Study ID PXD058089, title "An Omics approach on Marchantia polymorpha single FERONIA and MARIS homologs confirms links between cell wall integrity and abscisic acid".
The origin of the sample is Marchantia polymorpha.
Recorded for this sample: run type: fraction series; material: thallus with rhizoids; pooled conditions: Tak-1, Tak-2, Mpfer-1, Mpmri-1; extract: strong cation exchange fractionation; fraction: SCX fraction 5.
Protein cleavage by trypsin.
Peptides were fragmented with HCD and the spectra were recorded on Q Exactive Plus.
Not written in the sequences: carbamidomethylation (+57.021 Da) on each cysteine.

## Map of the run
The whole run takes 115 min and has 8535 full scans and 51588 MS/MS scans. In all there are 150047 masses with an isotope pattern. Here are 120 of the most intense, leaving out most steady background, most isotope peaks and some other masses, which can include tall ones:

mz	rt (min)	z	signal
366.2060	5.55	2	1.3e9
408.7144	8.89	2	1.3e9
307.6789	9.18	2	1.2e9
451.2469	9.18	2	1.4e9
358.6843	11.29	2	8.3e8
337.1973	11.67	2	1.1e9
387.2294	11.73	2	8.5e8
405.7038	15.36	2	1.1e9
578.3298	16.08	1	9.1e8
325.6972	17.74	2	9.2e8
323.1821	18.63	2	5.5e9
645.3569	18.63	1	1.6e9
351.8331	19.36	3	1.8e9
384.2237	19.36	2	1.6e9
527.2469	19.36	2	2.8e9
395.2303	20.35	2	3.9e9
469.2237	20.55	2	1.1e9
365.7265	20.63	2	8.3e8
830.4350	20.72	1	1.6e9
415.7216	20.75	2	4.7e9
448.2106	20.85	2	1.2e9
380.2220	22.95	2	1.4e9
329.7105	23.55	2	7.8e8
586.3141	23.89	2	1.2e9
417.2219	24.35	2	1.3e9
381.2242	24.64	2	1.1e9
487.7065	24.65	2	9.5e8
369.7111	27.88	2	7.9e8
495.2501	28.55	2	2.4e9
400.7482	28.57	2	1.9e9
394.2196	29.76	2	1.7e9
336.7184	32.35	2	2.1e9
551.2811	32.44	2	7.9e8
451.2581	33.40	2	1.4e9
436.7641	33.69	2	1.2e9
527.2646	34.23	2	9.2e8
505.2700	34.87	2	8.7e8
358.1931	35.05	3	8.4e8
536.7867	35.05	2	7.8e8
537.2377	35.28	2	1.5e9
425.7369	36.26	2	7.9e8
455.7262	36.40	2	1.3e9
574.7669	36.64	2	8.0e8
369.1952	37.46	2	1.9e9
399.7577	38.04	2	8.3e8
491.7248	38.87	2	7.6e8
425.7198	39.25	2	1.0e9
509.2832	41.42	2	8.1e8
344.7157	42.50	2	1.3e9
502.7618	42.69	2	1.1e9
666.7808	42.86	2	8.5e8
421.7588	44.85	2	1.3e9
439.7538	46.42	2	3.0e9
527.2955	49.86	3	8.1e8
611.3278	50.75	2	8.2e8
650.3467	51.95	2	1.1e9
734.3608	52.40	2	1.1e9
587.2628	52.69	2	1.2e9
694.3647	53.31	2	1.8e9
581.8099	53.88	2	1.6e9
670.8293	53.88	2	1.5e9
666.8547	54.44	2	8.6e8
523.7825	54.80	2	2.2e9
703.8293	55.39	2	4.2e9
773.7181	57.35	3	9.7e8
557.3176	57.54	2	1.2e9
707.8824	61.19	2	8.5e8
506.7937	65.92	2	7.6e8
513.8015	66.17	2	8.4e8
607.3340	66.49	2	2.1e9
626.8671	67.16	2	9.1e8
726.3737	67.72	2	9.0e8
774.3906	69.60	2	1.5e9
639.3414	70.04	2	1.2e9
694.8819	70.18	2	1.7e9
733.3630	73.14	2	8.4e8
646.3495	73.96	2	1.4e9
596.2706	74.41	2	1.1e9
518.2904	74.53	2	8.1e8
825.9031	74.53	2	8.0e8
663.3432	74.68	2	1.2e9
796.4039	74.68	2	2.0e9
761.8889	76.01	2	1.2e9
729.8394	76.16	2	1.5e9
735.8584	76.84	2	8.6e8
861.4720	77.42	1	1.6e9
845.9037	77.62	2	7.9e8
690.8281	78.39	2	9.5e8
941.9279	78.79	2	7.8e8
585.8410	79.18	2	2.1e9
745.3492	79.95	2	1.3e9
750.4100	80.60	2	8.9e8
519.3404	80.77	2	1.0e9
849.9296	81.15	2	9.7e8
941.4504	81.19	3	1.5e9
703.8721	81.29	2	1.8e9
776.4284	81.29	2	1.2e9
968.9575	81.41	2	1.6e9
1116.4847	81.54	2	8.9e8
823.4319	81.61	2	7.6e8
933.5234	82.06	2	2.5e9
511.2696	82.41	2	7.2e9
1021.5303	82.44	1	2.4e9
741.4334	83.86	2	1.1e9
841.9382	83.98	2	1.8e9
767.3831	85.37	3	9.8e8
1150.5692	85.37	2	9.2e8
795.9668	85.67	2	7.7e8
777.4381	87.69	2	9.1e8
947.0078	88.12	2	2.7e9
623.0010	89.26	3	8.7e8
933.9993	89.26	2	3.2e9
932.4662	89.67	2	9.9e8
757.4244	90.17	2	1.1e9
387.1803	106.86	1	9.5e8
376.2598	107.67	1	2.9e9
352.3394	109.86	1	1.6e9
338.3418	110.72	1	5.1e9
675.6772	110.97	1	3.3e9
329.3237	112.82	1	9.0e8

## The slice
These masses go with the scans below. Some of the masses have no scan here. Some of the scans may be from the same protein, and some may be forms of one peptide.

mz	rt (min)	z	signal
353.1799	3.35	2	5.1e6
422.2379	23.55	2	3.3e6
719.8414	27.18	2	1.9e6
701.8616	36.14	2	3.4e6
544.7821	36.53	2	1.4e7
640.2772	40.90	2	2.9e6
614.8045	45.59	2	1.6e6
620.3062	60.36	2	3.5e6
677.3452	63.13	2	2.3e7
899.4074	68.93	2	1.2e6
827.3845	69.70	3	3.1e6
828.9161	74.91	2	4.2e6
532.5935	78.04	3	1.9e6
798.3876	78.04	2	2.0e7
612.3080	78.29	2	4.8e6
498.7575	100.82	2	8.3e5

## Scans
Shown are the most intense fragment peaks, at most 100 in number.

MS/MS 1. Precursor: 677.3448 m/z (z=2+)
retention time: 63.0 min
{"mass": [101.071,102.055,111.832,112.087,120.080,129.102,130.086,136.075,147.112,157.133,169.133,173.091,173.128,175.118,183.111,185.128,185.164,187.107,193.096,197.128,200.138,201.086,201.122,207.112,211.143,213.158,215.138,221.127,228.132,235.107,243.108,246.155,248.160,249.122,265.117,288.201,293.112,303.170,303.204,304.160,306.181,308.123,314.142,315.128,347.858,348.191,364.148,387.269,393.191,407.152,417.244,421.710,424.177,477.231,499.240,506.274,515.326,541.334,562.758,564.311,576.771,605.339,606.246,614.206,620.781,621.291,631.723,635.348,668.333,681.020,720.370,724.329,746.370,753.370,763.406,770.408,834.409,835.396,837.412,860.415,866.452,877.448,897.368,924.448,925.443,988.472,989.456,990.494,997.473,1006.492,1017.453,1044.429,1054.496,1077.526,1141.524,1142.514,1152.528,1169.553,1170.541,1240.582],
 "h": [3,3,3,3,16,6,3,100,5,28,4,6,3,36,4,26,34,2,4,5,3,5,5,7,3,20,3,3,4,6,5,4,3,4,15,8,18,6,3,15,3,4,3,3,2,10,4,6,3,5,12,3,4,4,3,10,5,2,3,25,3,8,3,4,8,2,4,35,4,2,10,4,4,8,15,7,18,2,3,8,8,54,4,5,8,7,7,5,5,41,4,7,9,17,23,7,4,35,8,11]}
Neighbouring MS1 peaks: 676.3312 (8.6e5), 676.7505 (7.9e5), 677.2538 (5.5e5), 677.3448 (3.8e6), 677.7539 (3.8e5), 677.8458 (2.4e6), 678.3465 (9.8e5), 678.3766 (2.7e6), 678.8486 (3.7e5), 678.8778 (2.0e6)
Matched peaks: [(175.12, "y1"), (304.16, "y2"), (417.24, "y3"), (564.31, "y4"), (635.35, "y5"), (763.41, "y6"), (877.45, "y7"), (1006.49, "y8"), (1169.55, "y9"), (1240.58, "y10"), (185.13, "b2"), (348.19, "b3"), (477.23, "b4"), (860.42, "y7-NH3"), (988.47, "y8-H2O"), (989.46, "y8-NH3"), (1152.53, "y9-NH3"), (576.77, "y9-NH3^2+"), (157.13, "a2"), (668.33, "parent-H2O^2+"), (207.11, "internal-AY-CO"), (235.11, "internal-AY"), (243.11, "internal-NQ"), (265.12, "internal-YE-CO"), (293.11, "internal-YE"), (314.14, "internal-NQA"), (364.15, "internal-AYE"), (407.15, "internal-YEN"), (101.07, "imm Q"), (102.06, "imm E"), (112.09, "imm R-NH3"), (120.08, "imm F"), (136.08, "imm Y")]
Best candidate: LAYENQAFIER - 0.99
Protein: Fungal lipase-type domain-containing protein (AXG93_4492s1210, A0A176W5C4)

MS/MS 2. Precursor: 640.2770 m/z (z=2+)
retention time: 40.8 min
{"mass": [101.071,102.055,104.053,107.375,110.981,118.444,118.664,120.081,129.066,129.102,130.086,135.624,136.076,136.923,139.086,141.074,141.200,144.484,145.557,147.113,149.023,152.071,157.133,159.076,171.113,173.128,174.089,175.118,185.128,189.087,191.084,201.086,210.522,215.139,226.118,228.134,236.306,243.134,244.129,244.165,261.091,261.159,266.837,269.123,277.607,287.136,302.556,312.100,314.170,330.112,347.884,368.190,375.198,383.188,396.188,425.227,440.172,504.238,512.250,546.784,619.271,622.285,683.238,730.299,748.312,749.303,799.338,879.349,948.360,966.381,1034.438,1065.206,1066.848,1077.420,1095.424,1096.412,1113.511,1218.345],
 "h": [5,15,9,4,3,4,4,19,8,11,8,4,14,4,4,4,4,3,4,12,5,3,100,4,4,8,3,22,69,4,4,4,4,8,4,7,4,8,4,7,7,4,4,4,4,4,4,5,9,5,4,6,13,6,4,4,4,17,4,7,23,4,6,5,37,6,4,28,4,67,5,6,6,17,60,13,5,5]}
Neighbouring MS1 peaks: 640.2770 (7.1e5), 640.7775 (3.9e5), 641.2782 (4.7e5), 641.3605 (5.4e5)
Matched peaks: [(175.12, "y1"), (375.20, "y3"), (504.24, "y4"), (619.27, "y5"), (748.31, "y6"), (879.35, "y7"), (966.38, "y8"), (1095.42, "y9"), (185.13, "b2"), (314.17, "b3"), (287.14, "y2-NH3"), (730.30, "y6-H2O"), (1077.42, "y9-H2O"), (383.19, "b4-H2O"), (157.13, "a2"), (201.09, "internal-EA"), (215.14, "internal-LE-CO"), (243.13, "internal-LE"), (261.09, "internal-ME"), (102.06, "imm E"), (104.05, "imm M")]
Best candidate: ALESMEDEAER - 0.99
Protein: Nucleoporin NSP1-like C-terminal domain-containing protein (AXG93_1052s1190, A0A176VWN8)

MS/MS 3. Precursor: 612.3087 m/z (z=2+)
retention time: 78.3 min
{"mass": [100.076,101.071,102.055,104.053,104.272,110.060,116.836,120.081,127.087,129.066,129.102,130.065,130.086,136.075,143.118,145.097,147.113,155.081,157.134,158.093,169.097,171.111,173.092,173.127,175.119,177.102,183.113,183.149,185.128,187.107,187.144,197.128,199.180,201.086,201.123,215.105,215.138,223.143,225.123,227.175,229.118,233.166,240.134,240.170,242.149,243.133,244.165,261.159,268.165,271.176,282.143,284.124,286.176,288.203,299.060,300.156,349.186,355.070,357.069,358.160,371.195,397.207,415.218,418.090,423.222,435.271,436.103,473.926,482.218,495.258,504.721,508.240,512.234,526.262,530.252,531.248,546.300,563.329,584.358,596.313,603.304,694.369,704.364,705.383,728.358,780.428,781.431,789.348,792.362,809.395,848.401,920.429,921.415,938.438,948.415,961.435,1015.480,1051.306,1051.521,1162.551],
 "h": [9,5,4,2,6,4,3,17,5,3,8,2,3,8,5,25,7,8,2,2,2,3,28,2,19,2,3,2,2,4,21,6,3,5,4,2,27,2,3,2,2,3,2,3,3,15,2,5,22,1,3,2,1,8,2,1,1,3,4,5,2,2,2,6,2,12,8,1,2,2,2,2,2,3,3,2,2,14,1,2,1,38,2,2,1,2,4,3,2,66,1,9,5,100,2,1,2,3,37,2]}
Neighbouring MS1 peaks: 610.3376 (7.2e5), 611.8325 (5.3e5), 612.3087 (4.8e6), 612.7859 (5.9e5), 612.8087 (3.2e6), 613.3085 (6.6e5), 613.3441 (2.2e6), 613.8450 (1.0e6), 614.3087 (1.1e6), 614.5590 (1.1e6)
Matched peaks: [(175.12, "y1"), (288.20, "y2"), (435.27, "y3"), (563.33, "y4"), (694.37, "y5"), (809.40, "y6"), (938.44, "y7"), (1051.52, "y8"), (526.26, "y8^2+"), (173.09, "b2"), (286.18, "b3"), (415.22, "b4"), (789.35, "b7"), (158.09, "y1-NH3"), (271.18, "y2-NH3"), (546.30, "y4-NH3"), (792.36, "y6-NH3"), (920.43, "y7-H2O"), (921.42, "y7-NH3"), (155.08, "b2-H2O"), (268.17, "b3-H2O"), (397.21, "b4-H2O"), (512.23, "b5-H2O"), (145.10, "a2"), (603.30, "parent-H2O^2+"), (187.14, "internal-TI-CO"), (197.13, "internal-TI-H2O"), (215.14, "internal-TI"), (225.12, "internal-IE-H2O"), (233.17, "internal-FL-CO"), (243.13, "internal-IE"), (261.16, "internal-FL"), (358.16, "internal-IED"), (101.07, "imm Q"), (102.06, "imm E"), (104.05, "imm M"), (120.08, "imm F")]
Best candidate: ATIEDMQFLR - 0.99
Protein: Prefoldin subunit 3 (AXG93_517s1130, A0A176VI30)

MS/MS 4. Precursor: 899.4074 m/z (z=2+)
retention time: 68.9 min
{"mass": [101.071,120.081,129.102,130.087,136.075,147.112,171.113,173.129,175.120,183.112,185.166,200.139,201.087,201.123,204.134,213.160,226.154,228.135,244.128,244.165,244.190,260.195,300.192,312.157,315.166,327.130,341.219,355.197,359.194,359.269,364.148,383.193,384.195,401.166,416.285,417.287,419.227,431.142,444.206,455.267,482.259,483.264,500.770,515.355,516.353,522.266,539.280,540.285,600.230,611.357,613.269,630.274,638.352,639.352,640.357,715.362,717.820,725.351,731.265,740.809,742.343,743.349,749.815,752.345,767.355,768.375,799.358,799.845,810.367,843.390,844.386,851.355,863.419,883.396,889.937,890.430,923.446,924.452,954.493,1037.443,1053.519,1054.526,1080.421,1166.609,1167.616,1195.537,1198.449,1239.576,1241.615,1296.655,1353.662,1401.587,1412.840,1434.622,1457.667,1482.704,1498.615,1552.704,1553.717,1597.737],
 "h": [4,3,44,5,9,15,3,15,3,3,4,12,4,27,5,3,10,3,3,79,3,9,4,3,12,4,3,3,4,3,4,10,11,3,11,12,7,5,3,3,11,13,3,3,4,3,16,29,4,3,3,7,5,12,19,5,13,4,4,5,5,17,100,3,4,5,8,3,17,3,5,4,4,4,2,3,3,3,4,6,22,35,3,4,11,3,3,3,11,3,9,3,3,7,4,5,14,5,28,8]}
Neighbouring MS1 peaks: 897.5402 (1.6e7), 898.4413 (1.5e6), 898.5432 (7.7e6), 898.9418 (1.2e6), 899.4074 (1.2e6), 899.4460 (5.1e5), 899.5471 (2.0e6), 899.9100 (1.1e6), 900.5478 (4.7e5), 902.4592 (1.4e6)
Matched peaks: [(147.11, "y1"), (204.13, "y2"), (419.23, "y4"), (768.38, "y6"), (883.40, "y7"), (1401.59, "y12"), (1498.62, "y13"), (749.82, "y13^2+"), (799.36, "y14^2+"), (201.12, "b2"), (300.19, "b3"), (129.10, "y1-H2O"), (130.09, "y1-NH3"), (315.17, "y3-NH3"), (1434.62, "y13-CH4SO"), (717.82, "y13-CH4SO^2+"), (740.81, "y13-H2O^2+"), (767.36, "y14-CH4SO^2+"), (183.11, "b2-H2O"), (173.13, "a2"), (101.07, "imm Q"), (136.08, "imm Y")]
Best candidate: SIVPGGEM[Oxidation]QDWYSQGK - 0.99
Protein: Uncharacterized protein (AXG93_1520s1120, A0A176VG97)
Looks chimeric with: AKDEGELPLTGYYDPK [z=2] - b2 200.14, y2 244.17, y3 359.19, b4 444.21, b6 630.27, y6 742.34, y7 843.39, y9 1053.52, y10 1166.61

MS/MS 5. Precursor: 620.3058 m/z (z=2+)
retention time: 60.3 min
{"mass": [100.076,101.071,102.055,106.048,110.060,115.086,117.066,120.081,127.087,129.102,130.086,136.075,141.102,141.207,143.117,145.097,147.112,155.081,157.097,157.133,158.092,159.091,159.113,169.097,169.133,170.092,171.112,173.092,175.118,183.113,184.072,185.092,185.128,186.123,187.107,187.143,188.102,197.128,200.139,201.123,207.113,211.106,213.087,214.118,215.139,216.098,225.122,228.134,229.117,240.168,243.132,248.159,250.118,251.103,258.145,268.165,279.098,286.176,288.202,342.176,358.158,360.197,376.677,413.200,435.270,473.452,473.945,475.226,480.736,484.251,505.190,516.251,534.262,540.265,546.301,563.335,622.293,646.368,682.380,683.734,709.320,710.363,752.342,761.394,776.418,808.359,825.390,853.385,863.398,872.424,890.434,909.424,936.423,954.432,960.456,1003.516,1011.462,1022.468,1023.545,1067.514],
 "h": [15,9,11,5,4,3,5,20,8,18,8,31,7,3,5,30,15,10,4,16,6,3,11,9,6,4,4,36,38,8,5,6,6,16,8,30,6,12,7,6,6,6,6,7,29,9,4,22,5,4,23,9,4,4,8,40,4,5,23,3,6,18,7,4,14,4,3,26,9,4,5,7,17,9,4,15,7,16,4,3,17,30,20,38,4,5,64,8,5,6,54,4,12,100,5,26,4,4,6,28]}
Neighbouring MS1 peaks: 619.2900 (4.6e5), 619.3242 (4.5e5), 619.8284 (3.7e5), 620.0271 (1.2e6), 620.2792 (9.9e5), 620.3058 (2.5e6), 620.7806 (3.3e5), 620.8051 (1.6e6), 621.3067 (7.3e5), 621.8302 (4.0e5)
Relative to scan 3, the neutral mass is about 15.99 Da heavier. Shared peaks include scan 3's b2, b3, y1, y2 and y3. Shifted by that mass, divided by the ion's charge: that scan's y5 to 710.36, y6 to 825.39, y7 to 954.43, y8 to 1067.51, y8^2+ to 534.26.
Matched peaks: [(175.12, "y1"), (288.20, "y2"), (435.27, "y3"), (710.36, "y5"), (825.39, "y6"), (413.20, "y6^2+"), (954.43, "y7"), (1067.51, "y8"), (534.26, "y8^2+"), (173.09, "b2"), (286.18, "b3"), (158.09, "y1-NH3"), (546.30, "y4-NH3"), (646.37, "y5-CH4SO"), (761.39, "y6-CH4SO"), (808.36, "y6-NH3"), (890.43, "y7-CH4SO"), (936.42, "y7-H2O"), (1003.52, "y8-CH4SO"), (155.08, "b2-H2O"), (268.17, "b3-H2O"), (145.10, "a2"), (358.16, "internal-IED"), (101.07, "imm Q"), (102.06, "imm E"), (120.08, "imm F")]
Best candidate: ATIEDM[Oxidation]QFLR - 0.99
Protein: Prefoldin subunit 3 (AXG93_517s1130, A0A176VI30)

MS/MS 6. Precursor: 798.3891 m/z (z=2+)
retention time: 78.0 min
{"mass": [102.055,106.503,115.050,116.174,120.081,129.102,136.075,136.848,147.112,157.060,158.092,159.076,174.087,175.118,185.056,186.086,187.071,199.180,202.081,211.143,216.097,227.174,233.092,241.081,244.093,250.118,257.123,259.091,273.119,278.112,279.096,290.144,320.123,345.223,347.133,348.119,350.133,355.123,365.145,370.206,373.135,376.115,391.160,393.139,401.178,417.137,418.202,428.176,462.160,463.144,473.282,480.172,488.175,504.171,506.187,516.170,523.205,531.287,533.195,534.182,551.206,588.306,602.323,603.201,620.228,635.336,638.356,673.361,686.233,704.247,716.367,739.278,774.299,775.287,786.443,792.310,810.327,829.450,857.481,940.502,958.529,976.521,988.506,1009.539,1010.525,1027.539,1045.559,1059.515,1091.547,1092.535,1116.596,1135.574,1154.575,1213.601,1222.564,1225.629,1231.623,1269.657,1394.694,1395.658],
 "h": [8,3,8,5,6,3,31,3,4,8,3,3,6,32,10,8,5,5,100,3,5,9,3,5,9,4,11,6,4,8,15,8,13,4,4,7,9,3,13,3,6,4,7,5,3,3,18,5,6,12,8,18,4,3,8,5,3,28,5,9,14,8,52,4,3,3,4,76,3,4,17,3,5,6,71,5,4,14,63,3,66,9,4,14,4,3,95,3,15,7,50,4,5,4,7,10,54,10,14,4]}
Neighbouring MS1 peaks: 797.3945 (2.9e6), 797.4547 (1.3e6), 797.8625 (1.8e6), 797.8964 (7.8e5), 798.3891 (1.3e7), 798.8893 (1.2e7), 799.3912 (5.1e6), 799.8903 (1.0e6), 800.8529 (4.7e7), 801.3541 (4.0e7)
Matched peaks: [(175.12, "y1"), (290.14, "y2"), (418.20, "y3"), (531.29, "y4"), (602.32, "y5"), (673.36, "y6"), (786.44, "y7"), (857.48, "y8"), (958.53, "y9"), (1045.56, "y10"), (1116.60, "y11"), (1231.62, "y12"), (1394.69, "y13"), (202.08, "b2"), (365.15, "b3"), (480.17, "b4"), (551.21, "b5"), (810.33, "b8"), (158.09, "y1-NH3"), (273.12, "y2-NH3"), (401.18, "y3-NH3"), (185.06, "b2-NH3"), (347.13, "b3-H2O"), (348.12, "b3-NH3"), (462.16, "b4-H2O"), (463.14, "b4-NH3"), (533.20, "b5-H2O"), (534.18, "b5-NH3"), (620.23, "b6-H2O"), (792.31, "b8-H2O"), (174.09, "a2"), (159.08, "internal-AS"), (187.07, "internal-DA"), (216.10, "internal-QD-CO"), (244.09, "internal-QD"), (250.12, "internal-NY-CO"), (278.11, "internal-NY"), (279.10, "internal-YD"), (350.13, "internal-YDA"), (393.14, "internal-NYD"), (136.08, "imm Y")]
Best candidate: SNYDASTALAALQDR - 0.99
Protein: Prefoldin subunit 3 (AXG93_517s1130, A0A176VI30)

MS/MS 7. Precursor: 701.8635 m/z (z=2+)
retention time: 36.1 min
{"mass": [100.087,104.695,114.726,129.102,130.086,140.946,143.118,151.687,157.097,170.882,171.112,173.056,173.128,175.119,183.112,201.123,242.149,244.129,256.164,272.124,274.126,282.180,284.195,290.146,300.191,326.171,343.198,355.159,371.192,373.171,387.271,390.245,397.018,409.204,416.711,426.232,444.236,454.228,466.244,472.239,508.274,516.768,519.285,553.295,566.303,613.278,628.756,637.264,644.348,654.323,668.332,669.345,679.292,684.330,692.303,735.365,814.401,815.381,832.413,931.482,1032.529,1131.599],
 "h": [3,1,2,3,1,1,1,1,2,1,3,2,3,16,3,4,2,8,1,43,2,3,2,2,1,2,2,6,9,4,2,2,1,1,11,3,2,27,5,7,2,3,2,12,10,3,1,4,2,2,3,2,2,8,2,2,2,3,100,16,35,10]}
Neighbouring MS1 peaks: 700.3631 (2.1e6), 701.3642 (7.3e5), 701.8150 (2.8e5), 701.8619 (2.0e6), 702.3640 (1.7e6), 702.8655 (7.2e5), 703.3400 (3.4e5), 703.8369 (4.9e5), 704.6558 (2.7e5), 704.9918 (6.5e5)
Matched peaks: [(175.12, "y1"), (390.25, "y3"), (519.29, "y4"), (735.37, "y6"), (832.41, "y7"), (416.71, "y7^2+"), (931.48, "y8"), (466.24, "y8^2+"), (1032.53, "y9"), (516.77, "y9^2+"), (1131.60, "y10"), (566.30, "y10^2+"), (644.35, "y12^2+"), (173.06, "b2"), (272.12, "b3"), (371.19, "b4"), (472.24, "b5"), (814.40, "y7-H2O"), (815.38, "y7-NH3"), (454.23, "b5-H2O"), (553.30, "b6-H2O"), (244.13, "a3"), (343.20, "a4"), (129.10, "internal-GV-CO"), (157.10, "internal-GV"), (173.13, "internal-VT-CO"), (183.11, "internal-VT-H2O"), (201.12, "internal-VT"), (256.16, "internal-GVV"), (282.18, "internal-VVT-H2O"), (300.19, "internal-VVT")]
Best candidate: DGVVTVPSEESKR - 0.99
Protein: Peroxisomal nicotinamide adenine dinucleotide carrier (AXG93_496s1270, A0A176VR83)

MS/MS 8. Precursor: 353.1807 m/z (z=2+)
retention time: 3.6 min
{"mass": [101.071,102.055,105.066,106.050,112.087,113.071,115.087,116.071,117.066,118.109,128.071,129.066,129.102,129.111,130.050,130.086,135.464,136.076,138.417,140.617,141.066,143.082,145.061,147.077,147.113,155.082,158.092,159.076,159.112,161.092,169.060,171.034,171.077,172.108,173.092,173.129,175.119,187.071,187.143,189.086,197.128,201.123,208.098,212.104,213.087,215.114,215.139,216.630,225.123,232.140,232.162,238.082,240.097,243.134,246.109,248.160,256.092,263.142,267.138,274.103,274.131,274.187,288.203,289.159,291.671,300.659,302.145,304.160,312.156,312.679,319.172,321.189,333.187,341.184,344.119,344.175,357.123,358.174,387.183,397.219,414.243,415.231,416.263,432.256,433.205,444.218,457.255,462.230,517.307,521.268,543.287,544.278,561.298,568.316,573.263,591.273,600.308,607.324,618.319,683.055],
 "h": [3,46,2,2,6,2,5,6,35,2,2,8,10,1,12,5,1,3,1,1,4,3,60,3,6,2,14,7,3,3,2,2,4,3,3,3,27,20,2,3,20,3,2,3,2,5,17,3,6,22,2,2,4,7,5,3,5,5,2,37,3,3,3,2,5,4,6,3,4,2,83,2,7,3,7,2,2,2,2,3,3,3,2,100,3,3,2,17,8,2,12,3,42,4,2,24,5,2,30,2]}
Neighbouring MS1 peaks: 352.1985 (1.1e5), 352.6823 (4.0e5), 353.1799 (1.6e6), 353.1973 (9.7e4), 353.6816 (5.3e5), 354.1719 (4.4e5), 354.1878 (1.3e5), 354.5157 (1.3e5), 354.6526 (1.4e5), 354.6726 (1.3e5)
Matched peaks: [(175.12, "y1"), (232.14, "y2"), (319.17, "y3"), (432.26, "y4"), (216.63, "y4^2+"), (561.30, "y5"), (618.32, "y6"), (145.06, "b2"), (274.10, "b3"), (387.18, "b4"), (158.09, "y1-NH3"), (215.11, "y2-NH3"), (302.15, "y3-NH3"), (414.24, "y4-H2O"), (415.23, "y4-NH3"), (543.29, "y5-H2O"), (600.31, "y6-H2O"), (300.66, "y6-H2O^2+"), (256.09, "b3-H2O"), (117.07, "a2"), (246.11, "a3"), (344.18, "parent-H2O^2+"), (159.08, "internal-GE-CO"), (169.06, "internal-GE-H2O"), (173.13, "internal-LS-CO"), (187.07, "internal-GE"), (201.12, "internal-LS"), (215.14, "internal-EL-CO"), (225.12, "internal-EL-H2O"), (243.13, "internal-EL"), (102.06, "imm E"), (112.09, "imm R-NH3")]
Best candidate: SGELSGR - 0.99
Protein: Nucleoporin NSP1-like C-terminal domain-containing protein (AXG93_1052s1190, A0A176VWN8)

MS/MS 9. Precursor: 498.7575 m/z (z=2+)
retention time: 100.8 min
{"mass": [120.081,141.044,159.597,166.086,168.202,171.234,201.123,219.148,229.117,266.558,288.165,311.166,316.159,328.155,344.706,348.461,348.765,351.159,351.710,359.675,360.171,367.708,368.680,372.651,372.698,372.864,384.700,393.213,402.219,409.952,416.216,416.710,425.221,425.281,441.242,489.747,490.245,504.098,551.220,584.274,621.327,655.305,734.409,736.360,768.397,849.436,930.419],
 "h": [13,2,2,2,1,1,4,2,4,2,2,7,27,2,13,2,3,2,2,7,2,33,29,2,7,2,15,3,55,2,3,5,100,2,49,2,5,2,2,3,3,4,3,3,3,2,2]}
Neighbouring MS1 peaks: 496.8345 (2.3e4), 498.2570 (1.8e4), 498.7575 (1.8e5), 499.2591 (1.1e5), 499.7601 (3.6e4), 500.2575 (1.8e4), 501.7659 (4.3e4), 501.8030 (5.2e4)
Matched peaks: none
Best candidate: unidentified

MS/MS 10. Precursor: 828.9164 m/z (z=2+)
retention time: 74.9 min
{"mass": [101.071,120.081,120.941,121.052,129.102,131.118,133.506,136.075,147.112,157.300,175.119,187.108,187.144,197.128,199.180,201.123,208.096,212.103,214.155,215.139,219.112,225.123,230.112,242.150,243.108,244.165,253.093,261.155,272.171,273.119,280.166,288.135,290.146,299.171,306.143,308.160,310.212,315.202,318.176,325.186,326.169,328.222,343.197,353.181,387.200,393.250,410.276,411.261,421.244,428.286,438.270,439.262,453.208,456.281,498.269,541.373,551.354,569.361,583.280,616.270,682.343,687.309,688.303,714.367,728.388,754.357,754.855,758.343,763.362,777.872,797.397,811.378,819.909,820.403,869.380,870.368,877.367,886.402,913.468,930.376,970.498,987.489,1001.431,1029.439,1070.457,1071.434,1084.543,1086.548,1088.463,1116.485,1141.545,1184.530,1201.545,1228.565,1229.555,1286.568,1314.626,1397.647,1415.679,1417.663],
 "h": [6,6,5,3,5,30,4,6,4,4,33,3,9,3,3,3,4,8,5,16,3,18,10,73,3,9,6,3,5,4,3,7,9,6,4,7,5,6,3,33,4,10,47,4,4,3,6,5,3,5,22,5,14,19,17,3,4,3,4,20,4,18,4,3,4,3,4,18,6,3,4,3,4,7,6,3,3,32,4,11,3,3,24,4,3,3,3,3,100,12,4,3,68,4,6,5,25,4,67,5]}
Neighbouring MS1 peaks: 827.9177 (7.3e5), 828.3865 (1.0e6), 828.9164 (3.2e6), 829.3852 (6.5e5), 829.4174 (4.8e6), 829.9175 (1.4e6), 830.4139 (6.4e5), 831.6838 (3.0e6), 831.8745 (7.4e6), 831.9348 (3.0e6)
Matched peaks: [(175.12, "y1"), (290.15, "y2"), (453.21, "y3"), (616.27, "y4"), (687.31, "y5"), (758.34, "y6"), (886.40, "y7"), (1001.43, "y8"), (1088.46, "y9"), (1201.55, "y10"), (1314.63, "y11"), (1415.68, "y12"), (242.15, "b2"), (343.20, "b3"), (456.28, "b4"), (569.36, "b5"), (273.12, "y2-NH3"), (869.38, "y7-NH3"), (1070.46, "y9-H2O"), (1071.43, "y9-NH3"), (1184.53, "y10-NH3"), (763.36, "y13-H2O^2+"), (225.12, "b2-NH3"), (325.19, "b3-H2O"), (326.17, "b3-NH3"), (438.27, "b4-H2O"), (551.35, "b5-H2O"), (214.16, "a2"), (315.20, "a3"), (428.29, "a4"), (541.37, "a5"), (819.91, "parent-H2O^2+"), (820.40, "parent-NH3^2+"), (187.14, "internal-TL-CO"), (197.13, "internal-TL-H2O"), (201.12, "internal-LS"), (212.10, "internal-QT-H2O"), (215.14, "internal-TL"), (230.11, "internal-QT"), (306.14, "internal-AAY"), (310.21, "internal-TLL-H2O"), (328.22, "internal-TLL"), (101.07, "imm Q"), (136.08, "imm Y")]
Best candidate: IQTLLSDQAAYYDR - 0.99
Protein: Nucleoporin NSP1-like C-terminal domain-containing protein (AXG93_1052s1190, A0A176VWN8)

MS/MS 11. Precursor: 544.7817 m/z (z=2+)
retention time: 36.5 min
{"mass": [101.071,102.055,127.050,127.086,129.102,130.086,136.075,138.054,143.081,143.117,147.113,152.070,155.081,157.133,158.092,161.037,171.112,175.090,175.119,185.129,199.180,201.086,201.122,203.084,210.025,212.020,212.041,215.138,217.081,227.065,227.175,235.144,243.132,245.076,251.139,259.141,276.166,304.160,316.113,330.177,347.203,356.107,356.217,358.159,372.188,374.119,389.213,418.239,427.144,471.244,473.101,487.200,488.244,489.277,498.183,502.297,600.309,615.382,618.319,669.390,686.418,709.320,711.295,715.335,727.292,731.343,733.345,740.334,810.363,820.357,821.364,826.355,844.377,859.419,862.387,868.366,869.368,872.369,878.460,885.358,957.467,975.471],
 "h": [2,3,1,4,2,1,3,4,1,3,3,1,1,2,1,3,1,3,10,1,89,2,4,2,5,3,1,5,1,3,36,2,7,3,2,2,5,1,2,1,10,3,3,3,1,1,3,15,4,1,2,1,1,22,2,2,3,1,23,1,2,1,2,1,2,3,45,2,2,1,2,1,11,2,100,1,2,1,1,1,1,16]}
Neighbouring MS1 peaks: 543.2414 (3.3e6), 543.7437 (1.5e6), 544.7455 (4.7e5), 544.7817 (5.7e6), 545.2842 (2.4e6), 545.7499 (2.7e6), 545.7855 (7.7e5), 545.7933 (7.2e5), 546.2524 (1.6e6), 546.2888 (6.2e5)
Matched peaks: [(175.12, "y1"), (276.17, "y2"), (347.20, "y3"), (418.24, "y4"), (489.28, "y5"), (618.32, "y6"), (733.35, "y7"), (862.39, "y8"), (975.47, "y9"), (488.24, "y9^2+"), (227.18, "b2"), (356.22, "b3"), (471.24, "b4"), (158.09, "y1-NH3"), (259.14, "y2-NH3"), (330.18, "y3-NH3"), (600.31, "y6-H2O"), (715.34, "y7-H2O"), (844.38, "y8-H2O"), (957.47, "y9-H2O"), (199.18, "a2"), (143.08, "internal-AA"), (201.09, "internal-EA"), (215.14, "internal-LE-CO"), (217.08, "internal-ED-CO"), (227.07, "internal-ED-H2O"), (243.13, "internal-LE"), (245.08, "internal-ED"), (316.11, "internal-DEA"), (356.11, "internal-EDE-H2O"), (358.16, "internal-LED"), (374.12, "internal-EDE"), (487.20, "internal-LEDE"), (102.06, "imm E")]
Best candidate: LLEDEAAATR - 0.99
Protein: Nucleoporin NSP1-like C-terminal domain-containing protein (AXG93_1052s1190, A0A176VWN8)

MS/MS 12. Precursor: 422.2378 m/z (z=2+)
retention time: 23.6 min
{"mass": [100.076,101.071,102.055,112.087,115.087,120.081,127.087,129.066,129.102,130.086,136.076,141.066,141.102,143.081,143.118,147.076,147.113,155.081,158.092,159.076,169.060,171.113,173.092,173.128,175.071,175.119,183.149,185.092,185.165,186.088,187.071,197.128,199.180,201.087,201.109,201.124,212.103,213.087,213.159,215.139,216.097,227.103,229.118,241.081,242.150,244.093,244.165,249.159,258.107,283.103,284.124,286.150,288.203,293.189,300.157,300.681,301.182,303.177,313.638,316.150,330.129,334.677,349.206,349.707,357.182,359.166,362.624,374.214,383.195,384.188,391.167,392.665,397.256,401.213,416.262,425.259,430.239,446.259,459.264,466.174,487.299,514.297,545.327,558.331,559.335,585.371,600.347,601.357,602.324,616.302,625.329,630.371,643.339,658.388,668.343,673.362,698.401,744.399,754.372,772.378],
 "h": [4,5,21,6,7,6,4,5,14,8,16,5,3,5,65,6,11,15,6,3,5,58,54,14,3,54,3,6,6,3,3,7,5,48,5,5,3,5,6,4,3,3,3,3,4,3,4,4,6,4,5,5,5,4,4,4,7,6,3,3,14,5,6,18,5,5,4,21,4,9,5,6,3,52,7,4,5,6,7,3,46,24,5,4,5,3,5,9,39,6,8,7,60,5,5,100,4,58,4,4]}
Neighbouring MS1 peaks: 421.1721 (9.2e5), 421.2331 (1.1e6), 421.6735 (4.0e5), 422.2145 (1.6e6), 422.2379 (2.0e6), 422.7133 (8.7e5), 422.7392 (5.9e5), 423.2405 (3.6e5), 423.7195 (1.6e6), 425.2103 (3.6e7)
Matched peaks: [(175.12, "y1"), (303.18, "y2"), (374.21, "y3"), (487.30, "y4"), (602.32, "y5"), (673.36, "y6"), (744.40, "y7"), (171.11, "b2"), (242.15, "b3"), (158.09, "y1-NH3"), (286.15, "y2-NH3"), (143.12, "a2"), (258.11, "internal-AAD"), (300.16, "internal-ADL"), (101.07, "imm Q"), (112.09, "imm R-NH3")]
Best candidate: VAADLAQR - 0.99
Protein: Apple domain-containing protein (AXG93_2278s1140, A0A176WIB3)
Looks chimeric with: AEELPER [z=2] - b2 201.09, b3 330.13, y3 401.21, y4 514.30, y5 643.34, y6 772.38

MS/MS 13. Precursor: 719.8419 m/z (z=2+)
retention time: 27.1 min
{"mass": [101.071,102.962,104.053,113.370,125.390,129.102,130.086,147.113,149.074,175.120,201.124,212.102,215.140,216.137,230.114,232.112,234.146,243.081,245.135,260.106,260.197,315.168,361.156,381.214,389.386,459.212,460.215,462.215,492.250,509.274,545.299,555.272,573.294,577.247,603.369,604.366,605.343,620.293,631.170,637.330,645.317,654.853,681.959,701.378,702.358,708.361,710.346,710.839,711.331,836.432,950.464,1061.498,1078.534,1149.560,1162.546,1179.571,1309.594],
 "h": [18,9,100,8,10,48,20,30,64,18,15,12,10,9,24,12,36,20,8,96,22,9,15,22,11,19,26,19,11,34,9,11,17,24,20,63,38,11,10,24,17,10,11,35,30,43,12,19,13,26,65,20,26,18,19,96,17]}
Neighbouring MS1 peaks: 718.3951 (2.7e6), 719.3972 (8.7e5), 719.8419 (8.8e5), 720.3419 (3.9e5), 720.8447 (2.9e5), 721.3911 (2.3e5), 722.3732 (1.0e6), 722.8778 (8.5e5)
Matched peaks: [(147.11, "y1"), (234.15, "y2"), (381.21, "y3"), (509.27, "y4"), (637.33, "y5"), (708.36, "y6"), (836.43, "y7"), (950.46, "y8"), (1078.53, "y9"), (1179.57, "y10"), (260.11, "b2"), (361.16, "b3"), (129.10, "y1-H2O"), (130.09, "y1-NH3"), (216.14, "y2-H2O"), (492.25, "y4-NH3"), (620.29, "y5-NH3"), (1061.50, "y9-NH3"), (1162.55, "y10-NH3"), (645.32, "y11-H2O^2+"), (243.08, "b2-NH3"), (232.11, "a2"), (710.84, "parent-H2O^2+"), (711.33, "parent-NH3^2+"), (212.10, "internal-QT-H2O"), (230.11, "internal-QT"), (101.07, "imm Q"), (104.05, "imm M")]
Best candidate: MQTQNQAQQFSK - 0.99
Protein: Peroxisomal nicotinamide adenine dinucleotide carrier (AXG93_496s1270, A0A176VR83)

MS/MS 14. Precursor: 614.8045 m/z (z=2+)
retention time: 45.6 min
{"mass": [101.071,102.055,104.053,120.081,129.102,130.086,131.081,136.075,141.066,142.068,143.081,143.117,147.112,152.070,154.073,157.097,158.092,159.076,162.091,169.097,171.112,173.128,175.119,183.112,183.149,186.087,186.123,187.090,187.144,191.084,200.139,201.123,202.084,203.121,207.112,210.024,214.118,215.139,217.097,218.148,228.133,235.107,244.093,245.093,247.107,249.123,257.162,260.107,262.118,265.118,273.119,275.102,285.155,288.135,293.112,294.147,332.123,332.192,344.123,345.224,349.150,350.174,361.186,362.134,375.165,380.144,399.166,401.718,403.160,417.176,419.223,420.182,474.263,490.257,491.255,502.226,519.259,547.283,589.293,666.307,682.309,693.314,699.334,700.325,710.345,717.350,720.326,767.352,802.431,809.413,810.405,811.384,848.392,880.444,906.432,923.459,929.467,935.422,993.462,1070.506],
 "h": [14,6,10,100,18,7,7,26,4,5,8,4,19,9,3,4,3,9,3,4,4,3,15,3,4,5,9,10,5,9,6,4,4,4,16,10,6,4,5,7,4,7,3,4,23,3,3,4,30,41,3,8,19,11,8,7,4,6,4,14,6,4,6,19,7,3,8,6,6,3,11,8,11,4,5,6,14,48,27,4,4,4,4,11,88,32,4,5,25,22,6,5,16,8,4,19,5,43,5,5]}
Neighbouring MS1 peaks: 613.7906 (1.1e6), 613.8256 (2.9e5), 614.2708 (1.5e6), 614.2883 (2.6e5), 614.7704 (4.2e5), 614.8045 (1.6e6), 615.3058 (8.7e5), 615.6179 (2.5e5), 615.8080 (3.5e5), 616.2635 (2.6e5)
Matched peaks: [(147.11, "y1"), (218.15, "y2"), (332.19, "y3"), (419.22, "y4"), (490.26, "y5"), (547.28, "y6"), (710.35, "y7"), (809.41, "y8"), (923.46, "y9"), (1070.51, "y10"), (159.08, "b2"), (420.18, "b4"), (519.26, "b5"), (682.31, "b6"), (129.10, "y1-H2O"), (130.09, "y1-NH3"), (200.14, "y2-H2O"), (201.12, "y2-NH3"), (693.31, "y7-NH3"), (906.43, "y9-NH3"), (141.07, "b2-H2O"), (288.14, "b3-H2O"), (403.16, "b4-NH3"), (502.23, "b5-NH3"), (131.08, "a2"), (273.12, "internal-ASN"), (349.15, "internal-SFN"), (361.19, "internal-FNV"), (120.08, "imm F"), (136.08, "imm Y")]
Best candidate: ASFNVYGASNAK - 0.99
Protein: Uncharacterized protein (AXG93_1520s1120, A0A176VG97)
Looks chimeric with: EYSMQDEGLR [z=2] - y1 175.12, b2 293.11, y3 345.22, b3 380.14, y4 474.26, y5 589.29, y6 717.35, y7 848.39, y8 935.42

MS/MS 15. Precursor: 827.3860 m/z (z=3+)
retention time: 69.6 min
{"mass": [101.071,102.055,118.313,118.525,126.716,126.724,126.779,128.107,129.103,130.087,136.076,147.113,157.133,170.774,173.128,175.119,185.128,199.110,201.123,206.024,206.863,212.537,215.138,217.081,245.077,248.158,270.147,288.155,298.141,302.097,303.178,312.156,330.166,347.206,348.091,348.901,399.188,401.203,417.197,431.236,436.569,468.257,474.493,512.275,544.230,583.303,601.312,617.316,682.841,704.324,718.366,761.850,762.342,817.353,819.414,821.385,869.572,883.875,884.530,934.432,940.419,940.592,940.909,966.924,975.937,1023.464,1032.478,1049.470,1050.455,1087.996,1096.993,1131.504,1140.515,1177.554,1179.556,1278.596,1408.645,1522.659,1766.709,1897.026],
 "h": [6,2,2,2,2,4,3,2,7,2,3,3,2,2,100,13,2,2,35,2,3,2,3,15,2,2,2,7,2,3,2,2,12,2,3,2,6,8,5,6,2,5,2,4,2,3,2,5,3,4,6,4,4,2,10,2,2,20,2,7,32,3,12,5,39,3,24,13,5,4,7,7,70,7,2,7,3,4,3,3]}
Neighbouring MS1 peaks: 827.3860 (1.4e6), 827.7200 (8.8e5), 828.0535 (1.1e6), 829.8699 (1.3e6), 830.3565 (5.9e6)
Matched peaks: [(175.12, "y1"), (303.18, "y2"), (431.24, "y3"), (617.32, "y4"), (718.37, "y5"), (819.41, "y6"), (934.43, "y7"), (1049.47, "y8"), (1177.55, "y9"), (1278.60, "y10"), (704.32, "y11^2+"), (1522.66, "y12"), (761.85, "y12^2+"), (883.88, "y14^2+"), (940.42, "y15^2+"), (975.94, "y16^2+"), (1032.48, "y17^2+"), (1096.99, "y18^2+"), (1140.52, "y19^2+"), (201.12, "b2"), (288.16, "b3"), (417.20, "b4"), (601.31, "b6"), (401.20, "y6-H2O^2+"), (817.35, "y13-H2O^2+"), (966.92, "y16-H2O^2+"), (1023.46, "y17-H2O^2+"), (1088.00, "y18-H2O^2+"), (1131.50, "y19-H2O^2+"), (270.15, "b3-H2O"), (399.19, "b4-H2O"), (512.28, "b5-H2O"), (583.30, "b6-H2O"), (173.13, "a2"), (821.39, "parent-H2O^3+"), (157.13, "internal-LA-CO"), (185.13, "internal-LA"), (217.08, "internal-SE"), (245.08, "internal-DE"), (312.16, "internal-SEL-H2O"), (330.17, "internal-SEL"), (101.07, "imm Q"), (102.06, "imm E")]
Best candidate: TVSELALDEDETKDDTTWQQR - 0.99
Protein: Fungal lipase-type domain-containing protein (AXG93_4492s1210, A0A176W5C4)

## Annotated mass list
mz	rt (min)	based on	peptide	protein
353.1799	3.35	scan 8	SGELSGR	Nucleoporin NSP1-like C-terminal domain-containing protein (A0A176VWN8)
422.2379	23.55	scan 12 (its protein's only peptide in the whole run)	VAADLAQR	Apple domain-containing protein (A0A176WIB3) (rests on one peptide)
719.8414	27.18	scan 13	MQTQNQAQQFSK	Peroxisomal nicotinamide adenine dinucleotide carrier (A0A176VR83)
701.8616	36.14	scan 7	DGVVTVPSEESKR	Peroxisomal nicotinamide adenine dinucleotide carrier (A0A176VR83)
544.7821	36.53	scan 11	LLEDEAAATR	Nucleoporin NSP1-like C-terminal domain-containing protein (A0A176VWN8)
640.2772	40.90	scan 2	ALESMEDEAER	Nucleoporin NSP1-like C-terminal domain-containing protein (A0A176VWN8)
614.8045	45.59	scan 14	ASFNVYGASNAK	Uncharacterized protein (A0A176VG97)
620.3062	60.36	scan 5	ATIEDM[Oxidation]QFLR	Prefoldin subunit 3 (A0A176VI30)
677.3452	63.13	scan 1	LAYENQAFIER	Fungal lipase-type domain-containing protein (A0A176W5C4)
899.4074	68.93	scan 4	SIVPGGEM[Oxidation]QDWYSQGK	Uncharacterized protein (A0A176VG97)
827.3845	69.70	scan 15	TVSELALDEDETKDDTTWQQR	Fungal lipase-type domain-containing protein (A0A176W5C4)
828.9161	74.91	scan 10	IQTLLSDQAAYYDR	Nucleoporin NSP1-like C-terminal domain-containing protein (A0A176VWN8)
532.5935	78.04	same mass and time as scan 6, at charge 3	SNYDASTALAALQDR	Prefoldin subunit 3 (A0A176VI30)
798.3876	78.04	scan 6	SNYDASTALAALQDR	Prefoldin subunit 3 (A0A176VI30)
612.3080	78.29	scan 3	ATIEDMQFLR	Prefoldin subunit 3 (A0A176VI30)
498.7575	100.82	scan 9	not assigned	-

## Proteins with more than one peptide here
- Scans 1 and 15: 2 peptides of Fungal lipase-type domain-containing protein (AXG93_4492s1210, A0A176W5C4). These scans cover residues 42-62 and 175-185 of its 573 residues.
- Scans 2, 8, 10 and 11: 4 peptides of Nucleoporin NSP1-like C-terminal domain-containing protein (AXG93_1052s1190, A0A176VWN8). These scans cover residues 634-644, 653-662 and 728-748 of its 757 residues.
- Scans 3, 5 and 6: 2 peptides of Prefoldin subunit 3 (AXG93_517s1130, A0A176VI30). These scans cover residues 29-43 and 144-153 of its 187 residues.
- Scans 4 and 14: 2 peptides of Uncharacterized protein (AXG93_1520s1120, A0A176VG97). These scans cover residues 148-163 and 325-336 of its 409 residues.
- Scans 7 and 13: 2 peptides of Peroxisomal nicotinamide adenine dinucleotide carrier (AXG93_496s1270, A0A176VR83). These scans cover residues 45-57 and 154-165 of its 392 residues.